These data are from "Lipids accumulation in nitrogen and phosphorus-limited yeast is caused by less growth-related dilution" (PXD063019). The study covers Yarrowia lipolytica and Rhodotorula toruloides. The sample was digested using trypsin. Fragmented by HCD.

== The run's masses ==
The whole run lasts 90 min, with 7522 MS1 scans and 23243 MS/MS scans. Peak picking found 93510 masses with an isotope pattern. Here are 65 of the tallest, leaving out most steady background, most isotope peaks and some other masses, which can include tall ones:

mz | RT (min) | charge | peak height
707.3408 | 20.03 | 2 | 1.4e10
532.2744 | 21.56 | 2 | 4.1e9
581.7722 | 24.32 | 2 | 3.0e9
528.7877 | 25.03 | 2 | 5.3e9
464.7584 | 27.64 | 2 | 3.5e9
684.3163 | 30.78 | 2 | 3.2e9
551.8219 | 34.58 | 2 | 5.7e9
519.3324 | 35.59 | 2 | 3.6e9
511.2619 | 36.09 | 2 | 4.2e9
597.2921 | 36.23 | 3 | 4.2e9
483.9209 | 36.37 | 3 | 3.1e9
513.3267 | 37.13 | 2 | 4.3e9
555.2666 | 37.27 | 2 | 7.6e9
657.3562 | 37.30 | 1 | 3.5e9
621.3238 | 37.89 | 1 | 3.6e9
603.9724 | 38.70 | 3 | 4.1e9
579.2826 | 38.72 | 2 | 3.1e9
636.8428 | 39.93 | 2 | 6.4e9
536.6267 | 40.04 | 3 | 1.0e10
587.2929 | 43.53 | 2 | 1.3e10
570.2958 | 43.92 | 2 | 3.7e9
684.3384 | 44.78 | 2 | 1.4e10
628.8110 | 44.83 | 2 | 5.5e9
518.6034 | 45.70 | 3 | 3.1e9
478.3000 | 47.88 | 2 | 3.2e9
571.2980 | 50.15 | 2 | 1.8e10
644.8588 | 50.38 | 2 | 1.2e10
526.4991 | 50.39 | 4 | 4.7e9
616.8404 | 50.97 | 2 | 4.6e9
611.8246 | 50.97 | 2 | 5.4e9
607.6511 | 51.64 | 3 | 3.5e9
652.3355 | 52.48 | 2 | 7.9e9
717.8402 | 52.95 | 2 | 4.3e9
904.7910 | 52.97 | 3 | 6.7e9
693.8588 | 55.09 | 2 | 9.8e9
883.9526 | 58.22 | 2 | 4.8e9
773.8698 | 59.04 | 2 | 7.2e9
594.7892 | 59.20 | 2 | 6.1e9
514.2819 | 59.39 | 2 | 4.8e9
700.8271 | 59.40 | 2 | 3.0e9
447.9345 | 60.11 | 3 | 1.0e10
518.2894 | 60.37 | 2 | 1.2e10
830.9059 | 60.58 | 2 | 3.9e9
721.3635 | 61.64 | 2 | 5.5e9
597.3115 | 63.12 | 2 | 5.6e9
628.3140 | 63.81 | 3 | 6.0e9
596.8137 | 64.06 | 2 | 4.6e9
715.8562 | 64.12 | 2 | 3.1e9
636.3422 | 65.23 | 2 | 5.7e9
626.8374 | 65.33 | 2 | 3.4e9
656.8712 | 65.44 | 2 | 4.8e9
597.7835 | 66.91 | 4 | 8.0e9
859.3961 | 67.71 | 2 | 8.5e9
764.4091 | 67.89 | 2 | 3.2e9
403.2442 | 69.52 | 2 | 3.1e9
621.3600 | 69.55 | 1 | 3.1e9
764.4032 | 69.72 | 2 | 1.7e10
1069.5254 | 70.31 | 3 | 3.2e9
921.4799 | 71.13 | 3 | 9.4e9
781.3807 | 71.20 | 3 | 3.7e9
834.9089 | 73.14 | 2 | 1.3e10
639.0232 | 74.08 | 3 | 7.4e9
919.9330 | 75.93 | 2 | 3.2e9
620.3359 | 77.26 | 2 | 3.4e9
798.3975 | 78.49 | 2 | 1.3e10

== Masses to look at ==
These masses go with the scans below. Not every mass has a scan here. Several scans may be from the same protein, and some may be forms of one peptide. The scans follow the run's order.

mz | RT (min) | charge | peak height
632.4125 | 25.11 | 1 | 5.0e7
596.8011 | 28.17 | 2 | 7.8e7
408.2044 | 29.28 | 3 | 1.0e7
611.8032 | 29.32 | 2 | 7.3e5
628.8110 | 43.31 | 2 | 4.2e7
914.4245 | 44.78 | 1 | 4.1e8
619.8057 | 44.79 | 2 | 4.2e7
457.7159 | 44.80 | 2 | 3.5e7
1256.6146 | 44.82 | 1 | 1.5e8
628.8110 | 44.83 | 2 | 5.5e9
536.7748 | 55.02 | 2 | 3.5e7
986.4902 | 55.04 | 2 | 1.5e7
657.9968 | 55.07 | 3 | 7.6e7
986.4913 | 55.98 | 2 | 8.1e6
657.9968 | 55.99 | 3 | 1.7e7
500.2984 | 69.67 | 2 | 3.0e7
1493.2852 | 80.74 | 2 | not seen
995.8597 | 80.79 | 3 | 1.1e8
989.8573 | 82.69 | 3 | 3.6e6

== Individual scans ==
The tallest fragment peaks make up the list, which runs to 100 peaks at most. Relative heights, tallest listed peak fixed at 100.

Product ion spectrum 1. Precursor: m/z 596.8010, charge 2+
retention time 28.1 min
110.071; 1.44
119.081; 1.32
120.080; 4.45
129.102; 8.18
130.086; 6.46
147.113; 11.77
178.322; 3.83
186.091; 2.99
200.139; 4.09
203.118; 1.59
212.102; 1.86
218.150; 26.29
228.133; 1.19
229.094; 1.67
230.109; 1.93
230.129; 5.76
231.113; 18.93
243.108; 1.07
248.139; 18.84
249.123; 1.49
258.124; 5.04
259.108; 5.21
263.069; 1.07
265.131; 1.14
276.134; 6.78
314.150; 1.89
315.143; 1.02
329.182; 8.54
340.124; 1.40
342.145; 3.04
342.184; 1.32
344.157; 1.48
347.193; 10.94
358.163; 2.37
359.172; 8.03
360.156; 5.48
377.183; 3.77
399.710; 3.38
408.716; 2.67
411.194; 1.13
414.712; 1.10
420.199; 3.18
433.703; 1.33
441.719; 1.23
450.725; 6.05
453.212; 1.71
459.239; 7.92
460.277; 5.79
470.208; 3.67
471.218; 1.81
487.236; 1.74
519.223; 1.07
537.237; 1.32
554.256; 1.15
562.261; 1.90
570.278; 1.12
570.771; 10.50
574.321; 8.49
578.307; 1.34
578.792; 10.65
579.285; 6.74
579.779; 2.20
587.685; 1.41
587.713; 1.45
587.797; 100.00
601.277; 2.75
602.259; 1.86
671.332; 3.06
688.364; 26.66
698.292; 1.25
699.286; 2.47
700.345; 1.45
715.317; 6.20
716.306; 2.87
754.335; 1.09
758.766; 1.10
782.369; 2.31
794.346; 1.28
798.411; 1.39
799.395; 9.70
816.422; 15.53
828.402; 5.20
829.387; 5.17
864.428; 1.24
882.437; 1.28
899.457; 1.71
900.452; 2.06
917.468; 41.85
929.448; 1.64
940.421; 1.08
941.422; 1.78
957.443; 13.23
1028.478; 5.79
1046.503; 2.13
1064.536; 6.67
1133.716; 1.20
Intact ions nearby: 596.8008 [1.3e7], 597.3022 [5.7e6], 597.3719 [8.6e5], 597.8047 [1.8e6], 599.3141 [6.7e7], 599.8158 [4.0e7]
Fragment matches:
147.113  y1
218.150  y2
347.193  y3
460.277  y4
574.321  y5
688.364  y6
816.422  y7
408.716  y7^2+
917.468  y8
459.239  y8^2+
1064.536  y9
276.134  b2
377.183  b3
129.102  y1-H2O
130.086  y1-NH3
200.139  y2-H2O
329.182  y3-H2O
671.332  y6-NH3
798.411  y7-H2O
799.395  y7-NH3
399.710  y7-H2O^2+
899.457  y8-H2O
450.725  y8-NH3^2+
258.124  b2-H2O
259.108  b2-NH3
359.172  b3-H2O
360.156  b3-NH3
487.236  b4-H2O
601.277  b5-H2O
602.259  b5-NH3
715.317  b6-H2O
716.306  b6-NH3
828.402  b7-H2O
829.387  b7-NH3
957.443  b8-H2O
1028.478  b9-H2O
248.139  a2
587.797  prec-H2O^2+
228.133  int NL
229.094  int NN
231.113  int FT-H2O
243.108  int QN
249.123  int FT
344.157  int TQN
471.218  int NNLE
120.080  Imm-F
Peptide candidates: {"QFTQNNLEAK": "confident"}
From: RHTO0S03e05490g1_1 (RHTO0S_03e05490g, A0A061AS41)

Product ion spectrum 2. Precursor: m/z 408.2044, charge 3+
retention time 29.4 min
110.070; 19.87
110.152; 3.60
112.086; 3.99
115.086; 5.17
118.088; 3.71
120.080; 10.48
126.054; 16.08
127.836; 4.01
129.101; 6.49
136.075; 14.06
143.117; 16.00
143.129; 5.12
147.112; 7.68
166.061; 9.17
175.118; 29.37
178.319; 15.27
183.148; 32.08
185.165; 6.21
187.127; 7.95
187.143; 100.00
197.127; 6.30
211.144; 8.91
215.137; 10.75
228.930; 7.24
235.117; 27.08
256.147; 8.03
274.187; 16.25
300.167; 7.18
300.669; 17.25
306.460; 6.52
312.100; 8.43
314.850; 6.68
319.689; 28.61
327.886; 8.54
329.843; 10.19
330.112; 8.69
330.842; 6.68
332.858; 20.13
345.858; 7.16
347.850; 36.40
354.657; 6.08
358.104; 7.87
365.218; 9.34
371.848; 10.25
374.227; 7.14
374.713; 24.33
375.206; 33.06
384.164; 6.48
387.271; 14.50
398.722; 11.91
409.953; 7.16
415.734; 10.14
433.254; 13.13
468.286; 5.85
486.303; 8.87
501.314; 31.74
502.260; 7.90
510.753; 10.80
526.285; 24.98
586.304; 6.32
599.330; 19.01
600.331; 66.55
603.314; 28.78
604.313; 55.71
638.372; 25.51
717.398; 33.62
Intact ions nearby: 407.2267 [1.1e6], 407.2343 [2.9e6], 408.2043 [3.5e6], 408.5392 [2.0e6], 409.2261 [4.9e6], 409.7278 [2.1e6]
Fragment matches:
175.118  y1
274.187  y2
387.271  y3
501.314  y4
638.372  y5
319.689  y5^2+
256.147  y6^3+
433.254  y7^2+
358.104  b2
375.206  y6-NH3^2+
330.112  a2
110.070  Imm-H
112.086  Imm-R-NH3
Peptide candidates: {"EC(+125.05)VQHNLVR": "confident"}
From: RHTO0S03e05490g1_1 (RHTO0S_03e05490g, A0A061AS41)

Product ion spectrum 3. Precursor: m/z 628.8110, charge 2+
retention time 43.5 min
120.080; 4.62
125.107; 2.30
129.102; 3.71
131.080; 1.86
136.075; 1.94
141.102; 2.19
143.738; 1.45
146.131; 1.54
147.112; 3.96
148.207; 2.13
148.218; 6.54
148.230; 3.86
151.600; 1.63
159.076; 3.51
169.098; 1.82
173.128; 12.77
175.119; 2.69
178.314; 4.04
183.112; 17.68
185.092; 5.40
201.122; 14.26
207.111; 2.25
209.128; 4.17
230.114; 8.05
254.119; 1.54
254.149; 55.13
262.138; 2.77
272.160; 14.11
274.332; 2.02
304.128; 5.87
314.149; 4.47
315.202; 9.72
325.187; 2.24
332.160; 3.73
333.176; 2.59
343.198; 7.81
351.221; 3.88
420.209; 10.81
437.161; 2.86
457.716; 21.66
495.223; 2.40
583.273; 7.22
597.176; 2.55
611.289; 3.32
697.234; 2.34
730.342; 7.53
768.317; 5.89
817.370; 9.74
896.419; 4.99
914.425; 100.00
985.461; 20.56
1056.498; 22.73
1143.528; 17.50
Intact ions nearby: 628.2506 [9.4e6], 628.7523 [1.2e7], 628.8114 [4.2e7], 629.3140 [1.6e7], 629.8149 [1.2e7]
Fragment matches:
147.112  y1
262.138  y2
333.176  y3
420.209  y4
583.273  y5
730.342  y6
817.370  y7
914.425  y8
457.716  y8^2+
985.461  y9
1056.498  y10
1143.528  y11
201.122  b2
272.160  b3
343.198  b4
129.102  y1-H2O
896.419  y8-H2O
183.112  b2-H2O
254.149  b3-H2O
325.187  b4-H2O
173.128  a2
315.202  a4
131.080  int SA-CO
141.102  int AP-CO
159.076  int SA
169.098  int AP
185.092  int PS
230.114  int SAA
314.149  int PSF-H2O
332.160  int PSF
495.223  int PSFY
120.080  Imm-F
136.075  Imm-Y
Peptide candidates: {"LSAAPSFYSADK": "confident"}
From: RHTO0S03e05490g1_1 (RHTO0S_03e05490g, A0A061AS41)

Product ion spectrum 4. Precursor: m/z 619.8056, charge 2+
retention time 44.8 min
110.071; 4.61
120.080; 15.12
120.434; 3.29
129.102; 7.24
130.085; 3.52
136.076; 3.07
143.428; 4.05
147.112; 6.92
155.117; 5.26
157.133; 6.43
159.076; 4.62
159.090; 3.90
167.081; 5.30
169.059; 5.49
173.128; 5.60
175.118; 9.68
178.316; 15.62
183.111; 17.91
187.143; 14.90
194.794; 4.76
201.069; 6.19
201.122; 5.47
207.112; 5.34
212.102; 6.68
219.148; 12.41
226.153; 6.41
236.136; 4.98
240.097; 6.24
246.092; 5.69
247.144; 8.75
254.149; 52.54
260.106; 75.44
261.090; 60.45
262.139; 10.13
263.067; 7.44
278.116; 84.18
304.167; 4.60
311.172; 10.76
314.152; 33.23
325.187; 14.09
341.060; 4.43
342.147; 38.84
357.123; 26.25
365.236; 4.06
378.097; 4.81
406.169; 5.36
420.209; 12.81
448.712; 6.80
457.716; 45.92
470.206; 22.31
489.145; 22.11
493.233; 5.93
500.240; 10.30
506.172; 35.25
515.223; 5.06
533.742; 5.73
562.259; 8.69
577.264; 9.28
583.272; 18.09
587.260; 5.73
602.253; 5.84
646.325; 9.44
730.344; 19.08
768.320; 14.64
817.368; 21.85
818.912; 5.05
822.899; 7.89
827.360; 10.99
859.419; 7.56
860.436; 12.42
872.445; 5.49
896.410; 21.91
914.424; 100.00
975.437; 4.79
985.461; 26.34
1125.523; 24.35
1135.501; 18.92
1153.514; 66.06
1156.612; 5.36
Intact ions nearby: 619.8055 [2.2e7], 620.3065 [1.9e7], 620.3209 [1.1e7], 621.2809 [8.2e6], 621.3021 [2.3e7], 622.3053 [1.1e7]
Relative to scan 3, the neutral mass is about 18.01 Da lighter. Shared peaks include scan 3's y2, y4, y5, y6, y7, y8, y8^2+ and y9. Moved by the same mass: that scan's b2 to 183.111, b3 to 254.149, b4 to 325.187, y11 to 1125.523.
Fragment matches:
147.112  y1
262.139  y2
420.209  y4
583.272  y5
730.344  y6
817.368  y7
914.424  y8
457.716  y8^2+
985.461  y9
493.233  y9^2+
1125.523  y11
183.111  b2
254.149  b3
325.187  b4
129.102  y1-H2O
130.085  y1-NH3
896.410  y8-H2O
448.712  y8-H2O^2+
236.136  b3-H2O
155.117  a2
226.153  a3
212.102  int S(-18.01)AA
120.080  Imm-F
136.076  Imm-Y
Peptide candidates: {"LS(-18.01)AAPSFYSADK": "likely"}
From: RHTO0S03e05490g1_1 (RHTO0S_03e05490g, A0A061AS41), if the peptide is right

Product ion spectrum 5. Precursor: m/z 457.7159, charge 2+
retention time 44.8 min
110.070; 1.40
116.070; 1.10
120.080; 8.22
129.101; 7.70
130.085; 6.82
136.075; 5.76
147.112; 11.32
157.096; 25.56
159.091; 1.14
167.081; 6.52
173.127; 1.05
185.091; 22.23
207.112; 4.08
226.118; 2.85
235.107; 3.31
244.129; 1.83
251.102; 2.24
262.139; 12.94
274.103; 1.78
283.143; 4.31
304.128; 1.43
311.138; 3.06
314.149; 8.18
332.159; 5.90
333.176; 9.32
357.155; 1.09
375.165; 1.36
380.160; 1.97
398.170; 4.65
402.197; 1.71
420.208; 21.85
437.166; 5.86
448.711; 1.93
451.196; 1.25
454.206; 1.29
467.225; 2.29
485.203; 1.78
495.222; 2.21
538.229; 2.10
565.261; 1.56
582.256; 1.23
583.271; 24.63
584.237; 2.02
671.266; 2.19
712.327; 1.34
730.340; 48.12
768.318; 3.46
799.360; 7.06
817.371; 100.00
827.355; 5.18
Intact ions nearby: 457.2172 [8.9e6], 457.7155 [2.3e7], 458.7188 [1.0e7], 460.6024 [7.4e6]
Relative to scan 3, this peptide measures about 342.19 Da lighter. Recurring here: scan 3's y1, y2, y3, y4, y5, y6 and y7.
Fragment matches:
147.112  y1
262.139  y2
333.176  y3
420.208  y4
583.271  y5
730.340  y6
817.371  y7
185.091  b2
332.159  b3
495.222  b4
582.256  b5
768.318  b7
129.101  y1-H2O
130.085  y1-NH3
244.129  y2-H2O
402.197  y4-H2O
565.261  y5-H2O
712.327  y6-H2O
357.155  y6-NH3^2+
799.360  y7-H2O
167.081  b2-H2O
314.149  b3-H2O
157.096  a2
467.225  a4
448.711  prec-H2O^2+
207.112  int SF-CO
235.107  int SF
251.102  int YS
274.103  int SAD
283.143  int FY-CO
311.138  int FY
380.160  int SFY-H2O
398.170  int SFY
437.166  int YSAD
485.203  int SFYS
120.080  Imm-F
136.075  Imm-Y
Peptide candidates: {"PSFYSADK": "confident"}
From: RHTO0S03e05490g1_1 (RHTO0S_03e05490g, A0A061AS41)

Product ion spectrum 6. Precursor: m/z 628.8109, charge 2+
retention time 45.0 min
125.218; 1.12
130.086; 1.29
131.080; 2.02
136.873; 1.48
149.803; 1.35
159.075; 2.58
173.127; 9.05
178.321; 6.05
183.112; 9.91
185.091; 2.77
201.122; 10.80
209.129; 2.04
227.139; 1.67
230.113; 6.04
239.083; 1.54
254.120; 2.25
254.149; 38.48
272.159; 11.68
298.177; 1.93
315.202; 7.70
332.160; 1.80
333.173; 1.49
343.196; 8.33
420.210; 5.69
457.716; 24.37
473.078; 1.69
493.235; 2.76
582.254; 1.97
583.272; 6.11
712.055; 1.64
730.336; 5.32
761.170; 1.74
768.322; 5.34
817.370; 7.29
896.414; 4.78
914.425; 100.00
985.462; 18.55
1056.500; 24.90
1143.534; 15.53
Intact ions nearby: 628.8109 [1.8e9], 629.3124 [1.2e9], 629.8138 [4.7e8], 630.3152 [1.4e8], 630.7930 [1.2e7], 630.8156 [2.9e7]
Same precursor as scan 3. Shared peaks include scan 3's y5, y6, y7, y8, y8^2+, y9, y10 and y11.
Fragment matches:
333.173  y3
420.210  y4
583.272  y5
730.336  y6
817.370  y7
914.425  y8
457.716  y8^2+
985.462  y9
493.235  y9^2+
1056.500  y10
1143.534  y11
201.122  b2
272.159  b3
343.196  b4
130.086  y1-NH3
896.414  y8-H2O
183.112  b2-H2O
254.149  b3-H2O
173.127  a2
315.202  a4
131.080  int SA-CO
159.075  int SA
185.091  int PS
230.113  int SAA
332.160  int PSF
582.254  int PSFYS
Peptide candidates: {"LSAAPSFYSADK": "confident"}
From: RHTO0S03e05490g1_1 (RHTO0S_03e05490g, A0A061AS41)

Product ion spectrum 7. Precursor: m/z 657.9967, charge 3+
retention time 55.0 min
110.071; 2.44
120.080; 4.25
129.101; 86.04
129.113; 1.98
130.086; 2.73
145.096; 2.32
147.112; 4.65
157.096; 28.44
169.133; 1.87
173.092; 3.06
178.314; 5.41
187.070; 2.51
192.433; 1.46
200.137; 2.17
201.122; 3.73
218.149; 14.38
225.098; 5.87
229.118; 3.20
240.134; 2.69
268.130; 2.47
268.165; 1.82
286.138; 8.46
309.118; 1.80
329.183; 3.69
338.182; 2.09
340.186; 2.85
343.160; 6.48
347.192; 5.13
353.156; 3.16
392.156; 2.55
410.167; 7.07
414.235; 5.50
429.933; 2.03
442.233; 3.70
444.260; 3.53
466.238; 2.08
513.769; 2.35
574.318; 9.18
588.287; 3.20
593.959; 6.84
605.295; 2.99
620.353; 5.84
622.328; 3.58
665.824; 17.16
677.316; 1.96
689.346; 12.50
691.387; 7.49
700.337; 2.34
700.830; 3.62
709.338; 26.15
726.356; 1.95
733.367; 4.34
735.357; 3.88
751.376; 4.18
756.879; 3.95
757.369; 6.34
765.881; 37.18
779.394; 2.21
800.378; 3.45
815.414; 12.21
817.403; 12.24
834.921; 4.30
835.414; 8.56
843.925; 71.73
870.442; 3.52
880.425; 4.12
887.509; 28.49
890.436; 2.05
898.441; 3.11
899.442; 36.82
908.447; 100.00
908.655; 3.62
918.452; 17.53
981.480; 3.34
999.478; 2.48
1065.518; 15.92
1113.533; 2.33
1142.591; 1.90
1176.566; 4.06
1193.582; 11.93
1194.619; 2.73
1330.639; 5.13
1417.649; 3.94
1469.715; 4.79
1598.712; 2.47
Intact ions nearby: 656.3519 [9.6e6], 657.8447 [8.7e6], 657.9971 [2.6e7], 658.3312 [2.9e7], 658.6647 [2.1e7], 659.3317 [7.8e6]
Relative to scan 1, the neutral mass is about 779.38 Da heavier. The peaks in common include that scan's y1, y2, y3 and y5.
Fragment matches:
147.112  y1
218.149  y2
347.192  y3
574.318  y5
689.346  y6
817.403  y7
918.452  y8
1065.518  y9
1193.582  y10
1330.639  y11
665.824  y11^2+
709.338  y12^2+
765.881  y13^2+
815.414  y14^2+
843.925  y15^2+
908.447  y16^2+
157.096  b2
286.138  b3
343.160  b4
442.233  b5
779.394  b8
130.086  y1-NH3
200.137  y2-H2O
201.122  y2-NH3
329.183  y3-H2O
800.378  y7-NH3
588.287  y10-H2O^2+
700.337  y12-H2O^2+
700.830  y12-NH3^2+
756.879  y13-H2O^2+
757.369  y13-NH3^2+
834.921  y15-H2O^2+
835.414  y15-NH3^2+
899.442  y16-H2O^2+
268.130  b3-H2O
890.436  b9-NH3
129.101  a2
414.235  a5
187.070  int EG
225.098  int SH
229.118  int VE
338.182  int LSH
353.156  int SHQ
466.238  int LSHQ
110.071  Imm-H
120.080  Imm-F
Peptide candidates: {"GVEGVLSHQFTQN(+0.98)NLEAK": "probable"}
From: RHTO0S03e05490g1_1 (RHTO0S_03e05490g, A0A061AS41)

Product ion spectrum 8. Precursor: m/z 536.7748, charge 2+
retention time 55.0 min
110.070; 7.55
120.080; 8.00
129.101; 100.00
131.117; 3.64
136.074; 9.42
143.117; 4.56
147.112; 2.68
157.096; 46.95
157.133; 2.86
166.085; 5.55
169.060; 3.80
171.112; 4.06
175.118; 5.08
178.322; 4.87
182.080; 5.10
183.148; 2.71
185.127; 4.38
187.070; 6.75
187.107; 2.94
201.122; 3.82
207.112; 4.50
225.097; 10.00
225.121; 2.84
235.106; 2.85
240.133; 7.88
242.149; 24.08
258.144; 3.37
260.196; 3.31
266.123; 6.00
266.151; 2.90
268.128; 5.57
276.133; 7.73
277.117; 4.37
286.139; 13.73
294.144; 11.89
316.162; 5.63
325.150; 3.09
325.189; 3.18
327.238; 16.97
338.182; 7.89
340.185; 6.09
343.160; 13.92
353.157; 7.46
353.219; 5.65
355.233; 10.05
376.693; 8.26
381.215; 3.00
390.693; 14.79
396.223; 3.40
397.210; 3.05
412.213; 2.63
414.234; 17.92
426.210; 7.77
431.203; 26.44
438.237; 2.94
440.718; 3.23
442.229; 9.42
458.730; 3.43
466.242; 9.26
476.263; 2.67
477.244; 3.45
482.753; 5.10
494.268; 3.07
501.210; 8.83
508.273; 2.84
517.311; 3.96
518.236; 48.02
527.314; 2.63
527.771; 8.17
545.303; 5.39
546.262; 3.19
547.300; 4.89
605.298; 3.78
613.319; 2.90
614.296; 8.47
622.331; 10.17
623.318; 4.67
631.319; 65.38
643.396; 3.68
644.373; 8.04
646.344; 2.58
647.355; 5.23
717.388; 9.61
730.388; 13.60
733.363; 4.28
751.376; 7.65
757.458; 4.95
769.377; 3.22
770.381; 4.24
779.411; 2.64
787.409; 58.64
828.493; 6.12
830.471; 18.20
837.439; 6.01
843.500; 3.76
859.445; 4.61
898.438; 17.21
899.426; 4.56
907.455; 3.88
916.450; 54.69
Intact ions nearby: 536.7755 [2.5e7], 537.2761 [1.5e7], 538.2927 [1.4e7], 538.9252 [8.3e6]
Relative to scan 7, the neutral mass is about 899.43 Da lighter. The peaks in common include that scan's b2, b3, b4, b5 and b8. Shifted by that mass, divided by the ion's charge: scan 7's y9 to 166.085 (y1 here), y10 to 294.144 (y2 here), y11 to 431.203 (y3 here), y13^2+ to 316.162 (y5^2+ here), y16^2+ to 458.730 (y8^2+ here).
Fragment matches:
166.085  y1
294.144  y2
431.203  y3
518.236  y4
631.319  y5
316.162  y5^2+
730.388  y6
787.409  y7
916.450  y8
458.730  y8^2+
157.096  b2
286.139  b3
343.160  b4
442.229  b5
779.411  b8
907.455  b9
276.133  y2-H2O
277.117  y2-NH3
501.210  y4-NH3
614.296  y5-NH3
770.381  y7-NH3
898.438  y8-H2O
899.426  y8-NH3
268.128  b3-H2O
325.150  b4-H2O
129.101  a2
258.144  a3
414.234  a5
527.771  prec-H2O^2+
169.060  int EG-H2O
187.070  int EG
201.122  int LS
225.097  int SH
266.123  int HQ
338.182  int LSH
353.157  int SHQ
466.242  int LSHQ
110.070  Imm-H
120.080  Imm-F
Peptide candidates: {"GVEGVLSHQF": "confident"}
From: RHTO0S03e05490g1_1 (RHTO0S_03e05490g, A0A061AS41)

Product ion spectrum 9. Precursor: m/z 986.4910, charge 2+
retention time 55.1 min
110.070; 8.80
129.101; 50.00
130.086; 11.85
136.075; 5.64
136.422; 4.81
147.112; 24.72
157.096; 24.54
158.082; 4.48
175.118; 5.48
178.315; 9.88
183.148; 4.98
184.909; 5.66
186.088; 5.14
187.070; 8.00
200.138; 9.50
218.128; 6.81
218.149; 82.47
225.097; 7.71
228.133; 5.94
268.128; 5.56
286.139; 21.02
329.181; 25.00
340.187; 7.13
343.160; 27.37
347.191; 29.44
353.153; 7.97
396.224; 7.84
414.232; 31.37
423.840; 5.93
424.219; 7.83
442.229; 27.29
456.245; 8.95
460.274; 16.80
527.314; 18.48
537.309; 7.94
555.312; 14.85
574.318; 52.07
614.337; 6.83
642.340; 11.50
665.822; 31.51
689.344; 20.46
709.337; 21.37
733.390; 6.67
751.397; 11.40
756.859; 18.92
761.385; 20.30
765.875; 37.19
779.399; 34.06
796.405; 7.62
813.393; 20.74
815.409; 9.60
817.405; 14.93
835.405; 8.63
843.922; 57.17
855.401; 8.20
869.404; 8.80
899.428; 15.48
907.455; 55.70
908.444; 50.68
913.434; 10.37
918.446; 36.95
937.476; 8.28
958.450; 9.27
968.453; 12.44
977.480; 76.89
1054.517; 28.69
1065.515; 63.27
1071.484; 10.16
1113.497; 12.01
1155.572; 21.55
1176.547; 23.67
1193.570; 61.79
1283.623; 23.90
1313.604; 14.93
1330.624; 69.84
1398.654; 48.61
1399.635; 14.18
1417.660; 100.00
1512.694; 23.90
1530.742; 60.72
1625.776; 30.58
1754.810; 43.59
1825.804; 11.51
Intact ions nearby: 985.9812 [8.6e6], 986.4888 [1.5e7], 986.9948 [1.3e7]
Same neutral mass as scan 7, in a different charge state and at about the same time. The peaks in common include scan 7's y10, y11, y11^2+, y12^2+, y13^2+, y14^2+, y15^2+ and y16^2+.
Fragment matches:
147.112  y1
218.149  y2
347.191  y3
460.274  y4
574.318  y5
689.344  y6
817.405  y7
918.446  y8
1065.515  y9
1193.570  y10
1330.624  y11
665.822  y11^2+
1417.660  y12
709.337  y12^2+
1530.742  y13
765.875  y13^2+
815.409  y14^2+
843.922  y15^2+
908.444  y16^2+
157.096  b2
286.139  b3
343.160  b4
442.229  b5
555.312  b6
642.340  b7
779.399  b8
907.455  b9
1054.517  b10
1155.572  b11
1283.623  b12
1398.654  b13
1512.694  b14
756.859  b14^2+
1625.776  b15
813.393  b15^2+
1754.810  b16
913.434  b17^2+
130.086  y1-NH3
200.138  y2-H2O
329.181  y3-H2O
1176.547  y10-NH3
1313.604  y11-NH3
1399.635  y12-H2O
835.405  y15-NH3^2+
899.428  y16-H2O^2+
268.128  b3-H2O
424.219  b5-H2O
537.309  b6-H2O
761.385  b8-H2O
869.404  b16-NH3^2+
129.101  a2
414.232  a5
527.314  a6
977.480  prec-H2O^2+
187.070  int EG
225.097  int SH
228.133  int NL
353.153  int SHQ
110.070  Imm-H
Peptide candidates: {"GVEGVLSHQFTQN(+0.98)NLEAK": "confident"}
From: RHTO0S03e05490g1_1 (RHTO0S_03e05490g, A0A061AS41)

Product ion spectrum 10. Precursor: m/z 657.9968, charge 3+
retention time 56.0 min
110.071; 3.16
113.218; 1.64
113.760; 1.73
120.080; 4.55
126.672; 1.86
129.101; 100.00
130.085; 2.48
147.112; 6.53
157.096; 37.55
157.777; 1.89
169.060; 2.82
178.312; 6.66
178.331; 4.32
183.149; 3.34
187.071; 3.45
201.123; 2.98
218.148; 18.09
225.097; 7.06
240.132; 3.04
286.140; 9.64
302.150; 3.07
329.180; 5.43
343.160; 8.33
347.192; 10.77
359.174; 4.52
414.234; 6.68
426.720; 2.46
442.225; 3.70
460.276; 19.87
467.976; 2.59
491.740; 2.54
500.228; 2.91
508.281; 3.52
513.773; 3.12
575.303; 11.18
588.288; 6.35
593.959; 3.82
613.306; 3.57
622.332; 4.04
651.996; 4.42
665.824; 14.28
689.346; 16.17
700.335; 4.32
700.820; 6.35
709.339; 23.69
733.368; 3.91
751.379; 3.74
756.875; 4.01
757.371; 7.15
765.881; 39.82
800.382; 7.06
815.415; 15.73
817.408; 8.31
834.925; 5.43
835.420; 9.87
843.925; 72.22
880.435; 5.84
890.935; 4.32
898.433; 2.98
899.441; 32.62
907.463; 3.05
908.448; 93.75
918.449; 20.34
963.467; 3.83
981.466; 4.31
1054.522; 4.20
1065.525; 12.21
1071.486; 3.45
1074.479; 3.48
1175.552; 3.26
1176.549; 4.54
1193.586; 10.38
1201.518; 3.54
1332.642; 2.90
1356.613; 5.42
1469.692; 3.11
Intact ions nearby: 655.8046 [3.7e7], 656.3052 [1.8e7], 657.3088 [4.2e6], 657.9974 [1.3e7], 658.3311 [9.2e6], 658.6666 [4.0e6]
Same precursor as scan 7. A modification may sit on another residue here, which would move the fragments between the two sites. Shared peaks include scan 7's y9, y10, y11^2+, y12^2+, y13^2+, y14^2+, y15^2+ and y16^2+.
Fragment matches:
147.112  y1
218.148  y2
347.192  y3
460.276  y4
575.303  y5
689.346  y6
817.408  y7
918.449  y8
1065.525  y9
1193.586  y10
665.824  y11^2+
709.339  y12^2+
765.881  y13^2+
815.415  y14^2+
843.925  y15^2+
908.448  y16^2+
157.096  b2
286.140  b3
343.160  b4
442.225  b5
907.463  b9
1054.522  b10
130.085  y1-NH3
201.123  y2-NH3
329.180  y3-H2O
800.382  y7-NH3
1176.549  y10-NH3
588.288  y10-H2O^2+
700.335  y12-H2O^2+
700.820  y12-NH3^2+
756.875  y13-H2O^2+
757.371  y13-NH3^2+
834.925  y15-H2O^2+
835.420  y15-NH3^2+
899.441  y16-H2O^2+
129.101  a2
414.234  a5
651.996  prec-H2O^3+
169.060  int EG-H2O
187.071  int EG
225.097  int SH
500.228  int SHQF
110.071  Imm-H
120.080  Imm-F
Peptide candidates: {"GVEGVLSHQFTQNN(+0.98)LEAK": "confident"}
From: RHTO0S03e05490g1_1 (RHTO0S_03e05490g, A0A061AS41)

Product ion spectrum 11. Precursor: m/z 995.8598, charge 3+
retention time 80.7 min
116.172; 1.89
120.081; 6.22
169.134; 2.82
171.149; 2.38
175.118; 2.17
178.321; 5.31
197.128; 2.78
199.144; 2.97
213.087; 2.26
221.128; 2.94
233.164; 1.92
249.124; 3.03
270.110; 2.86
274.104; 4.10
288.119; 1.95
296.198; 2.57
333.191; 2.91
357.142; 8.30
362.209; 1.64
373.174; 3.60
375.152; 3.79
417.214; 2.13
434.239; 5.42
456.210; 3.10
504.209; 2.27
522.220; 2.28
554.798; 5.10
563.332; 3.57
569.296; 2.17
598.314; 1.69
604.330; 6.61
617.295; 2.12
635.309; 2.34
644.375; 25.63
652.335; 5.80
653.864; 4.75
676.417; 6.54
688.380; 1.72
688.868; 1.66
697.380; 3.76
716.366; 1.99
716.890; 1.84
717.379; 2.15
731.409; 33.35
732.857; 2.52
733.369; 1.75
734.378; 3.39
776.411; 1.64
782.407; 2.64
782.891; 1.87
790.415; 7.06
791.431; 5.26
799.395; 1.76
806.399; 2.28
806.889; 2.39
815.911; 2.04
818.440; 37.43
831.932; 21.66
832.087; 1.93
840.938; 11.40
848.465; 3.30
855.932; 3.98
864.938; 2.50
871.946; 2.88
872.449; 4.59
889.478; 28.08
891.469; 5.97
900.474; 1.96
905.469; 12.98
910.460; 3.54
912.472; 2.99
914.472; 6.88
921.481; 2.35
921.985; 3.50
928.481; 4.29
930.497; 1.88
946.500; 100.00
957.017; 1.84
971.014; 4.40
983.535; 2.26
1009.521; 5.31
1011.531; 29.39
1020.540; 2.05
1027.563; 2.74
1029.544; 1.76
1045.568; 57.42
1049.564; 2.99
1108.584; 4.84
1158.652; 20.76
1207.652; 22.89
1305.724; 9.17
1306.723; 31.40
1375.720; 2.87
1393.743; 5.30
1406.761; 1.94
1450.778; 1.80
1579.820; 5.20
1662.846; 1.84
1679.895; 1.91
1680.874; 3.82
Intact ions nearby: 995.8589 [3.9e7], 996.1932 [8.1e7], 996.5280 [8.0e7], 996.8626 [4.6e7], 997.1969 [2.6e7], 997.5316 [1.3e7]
Fragment matches:
175.118  y1
333.191  y3
434.239  y4
644.375  y6
731.409  y7
818.440  y8
889.478  y9
946.500  y10
1045.568  y11
1158.652  y12
1305.724  y13
1406.761  y14
199.144  b2
563.332  b6
676.417  b7
848.465  b9
1011.531  b10
1108.584  b11
554.798  b11^2+
1207.652  b12
604.330  b12^2+
1306.723  b13
653.864  b13^2+
1393.743  b14
697.380  b14^2+
1450.778  b15
1579.820  b16
790.415  b16^2+
1680.874  b17
840.938  b17^2+
914.472  b18^2+
971.014  b19^2+
1020.540  b20^2+
417.214  y4-NH3
872.449  y9-NH3
928.481  y10-H2O
1027.563  y11-H2O
930.497  y19-H2O^2+
688.380  b14-H2O^2+
716.890  b15-H2O^2+
1662.846  b17-H2O
831.932  b17-H2O^2+
905.469  b18-H2O^2+
171.149  a2
983.535  a10
169.134  int PV-CO
197.128  int PV
221.128  int TF-CO
249.124  int TF
270.110  int GET-H2O
274.104  int SGE
288.119  int GET
296.198  int PVV
362.209  int TFI
373.174  int VSGE
375.152  int SGET
569.296  int PVVSGE
120.081  Imm-F
Peptide candidates: {"VVVGAHIDGYPVVSGETFIVGASSPITGTR": "confident"}
From: RHTO0S03e05490g1_1 (RHTO0S_03e05490g, A0A061AS41)

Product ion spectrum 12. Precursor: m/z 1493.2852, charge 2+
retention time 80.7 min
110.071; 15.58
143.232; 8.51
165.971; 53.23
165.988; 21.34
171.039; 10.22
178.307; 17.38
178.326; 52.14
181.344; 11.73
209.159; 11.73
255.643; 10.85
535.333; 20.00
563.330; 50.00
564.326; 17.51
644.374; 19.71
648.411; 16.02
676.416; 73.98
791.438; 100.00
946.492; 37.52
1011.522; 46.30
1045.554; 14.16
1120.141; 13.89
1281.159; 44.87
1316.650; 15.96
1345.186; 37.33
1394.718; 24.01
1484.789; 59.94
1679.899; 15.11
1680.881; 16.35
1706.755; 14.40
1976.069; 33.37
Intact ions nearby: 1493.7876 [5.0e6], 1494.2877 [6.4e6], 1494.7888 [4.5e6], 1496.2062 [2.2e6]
Same neutral mass as scan 11, in a different charge state and at about the same time. Shared peaks include scan 11's b6, b7, b10, b17, y6, y10 and y11.
Fragment matches:
644.374  y6
946.492  y10
1045.554  y11
563.330  b6
676.416  b7
791.438  b8
1011.522  b10
1680.881  b17
535.333  a6
1484.789  prec-NH3^2+
110.071  Imm-H
Peptide candidates: {"VVVGAHIDGYPVVSGETFIVGASSPITGTR": "probable"}
From: RHTO0S03e05490g1_1 (RHTO0S_03e05490g, A0A061AS41)

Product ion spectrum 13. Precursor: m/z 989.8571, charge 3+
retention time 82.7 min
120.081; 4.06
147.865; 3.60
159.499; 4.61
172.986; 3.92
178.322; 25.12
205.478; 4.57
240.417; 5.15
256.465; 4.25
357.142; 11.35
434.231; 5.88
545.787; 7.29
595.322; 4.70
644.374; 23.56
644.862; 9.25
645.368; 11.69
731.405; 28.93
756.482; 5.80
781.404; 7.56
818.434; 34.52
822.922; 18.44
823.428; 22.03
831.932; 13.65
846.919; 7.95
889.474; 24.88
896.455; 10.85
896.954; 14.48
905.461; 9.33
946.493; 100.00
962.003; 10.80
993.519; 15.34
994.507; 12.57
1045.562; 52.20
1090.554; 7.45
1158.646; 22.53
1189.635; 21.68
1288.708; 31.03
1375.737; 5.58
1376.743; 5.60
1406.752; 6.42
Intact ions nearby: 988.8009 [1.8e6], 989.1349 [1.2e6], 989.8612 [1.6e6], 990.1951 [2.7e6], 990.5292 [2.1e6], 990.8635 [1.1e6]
Compared with scan 12, the neutral mass is about 18.01 Da lighter. The peaks in common include that scan's y6, y10 and y11. Moved by the same mass: scan 12's b10 to 993.519.
Fragment matches:
434.231  y4
644.374  y6
731.405  y7
818.434  y8
889.474  y9
946.493  y10
1045.562  y11
1158.646  y12
1406.752  y14
993.519  b10
545.787  b11^2+
1189.635  b12
595.322  b12^2+
1288.708  b13
644.862  b13^2+
1375.737  b14
781.404  b16^2+
831.932  b17^2+
905.461  b18^2+
962.003  b19^2+
822.922  b17-H2O^2+
896.455  b18-H2O^2+
120.081  Imm-F
645.368  b13^2+ 13C
823.428  b17-H2O^2+ 13C
896.954  b18-H2O^2+ 13C
1376.743  b14 13C
Peptide candidates: {"VVVGAHID(-18.01)GYPVVSGETFIVGASSPITGTR": "likely"}
From: RHTO0S03e05490g1_1 (RHTO0S_03e05490g, A0A061AS41), if the peptide is right

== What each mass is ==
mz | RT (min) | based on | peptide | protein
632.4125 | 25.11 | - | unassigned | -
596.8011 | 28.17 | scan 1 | QFTQNNLEAK | RHTO0S03e05490g1_1 (A0A061AS41)
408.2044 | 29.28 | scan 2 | EC(+125.05)VQHNLVR | RHTO0S03e05490g1_1 (A0A061AS41)
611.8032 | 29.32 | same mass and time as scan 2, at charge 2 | EC(+125.05)VQHNLVR | RHTO0S03e05490g1_1 (A0A061AS41)
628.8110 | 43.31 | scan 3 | LSAAPSFYSADK | RHTO0S03e05490g1_1 (A0A061AS41)
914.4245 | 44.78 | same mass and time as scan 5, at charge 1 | PSFYSADK | RHTO0S03e05490g1_1 (A0A061AS41)
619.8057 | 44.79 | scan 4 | LS(-18.01)AAPSFYSADK (uncertain) | RHTO0S03e05490g1_1 (A0A061AS41), if the peptide is right
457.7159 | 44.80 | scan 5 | PSFYSADK | RHTO0S03e05490g1_1 (A0A061AS41)
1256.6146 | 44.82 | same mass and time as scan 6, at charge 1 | LSAAPSFYSADK | RHTO0S03e05490g1_1 (A0A061AS41)
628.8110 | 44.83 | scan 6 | LSAAPSFYSADK | RHTO0S03e05490g1_1 (A0A061AS41)
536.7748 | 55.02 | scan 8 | GVEGVLSHQF | RHTO0S03e05490g1_1 (A0A061AS41)
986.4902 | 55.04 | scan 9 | GVEGVLSHQFTQN(+0.98)NLEAK | RHTO0S03e05490g1_1 (A0A061AS41)
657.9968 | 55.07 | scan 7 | GVEGVLSHQFTQN(+0.98)NLEAK | RHTO0S03e05490g1_1 (A0A061AS41)
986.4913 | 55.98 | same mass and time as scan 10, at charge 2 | GVEGVLSHQFTQNN(+0.98)LEAK | RHTO0S03e05490g1_1 (A0A061AS41)
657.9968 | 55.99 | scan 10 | GVEGVLSHQFTQNN(+0.98)LEAK | RHTO0S03e05490g1_1 (A0A061AS41)
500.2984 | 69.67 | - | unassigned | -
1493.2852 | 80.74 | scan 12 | VVVGAHIDGYPVVSGETFIVGASSPITGTR | RHTO0S03e05490g1_1 (A0A061AS41)
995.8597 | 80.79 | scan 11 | VVVGAHIDGYPVVSGETFIVGASSPITGTR | RHTO0S03e05490g1_1 (A0A061AS41)
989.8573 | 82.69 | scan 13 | VVVGAHID(-18.01)GYPVVSGETFIVGASSPITGTR (uncertain) | RHTO0S03e05490g1_1 (A0A061AS41), if the peptide is right

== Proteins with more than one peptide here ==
- Scans 1, 2, 3, 5, 6, 7, 8, 9, 10, 11 and 12: 7 peptides of RHTO0S03e05490g1_1 (RHTO0S_03e05490g, A0A061AS41). These scans cover residues 112-141, 186-203, 301-309 and 340-351 of its 383 residues. Scans 4 and 13 may belong here too.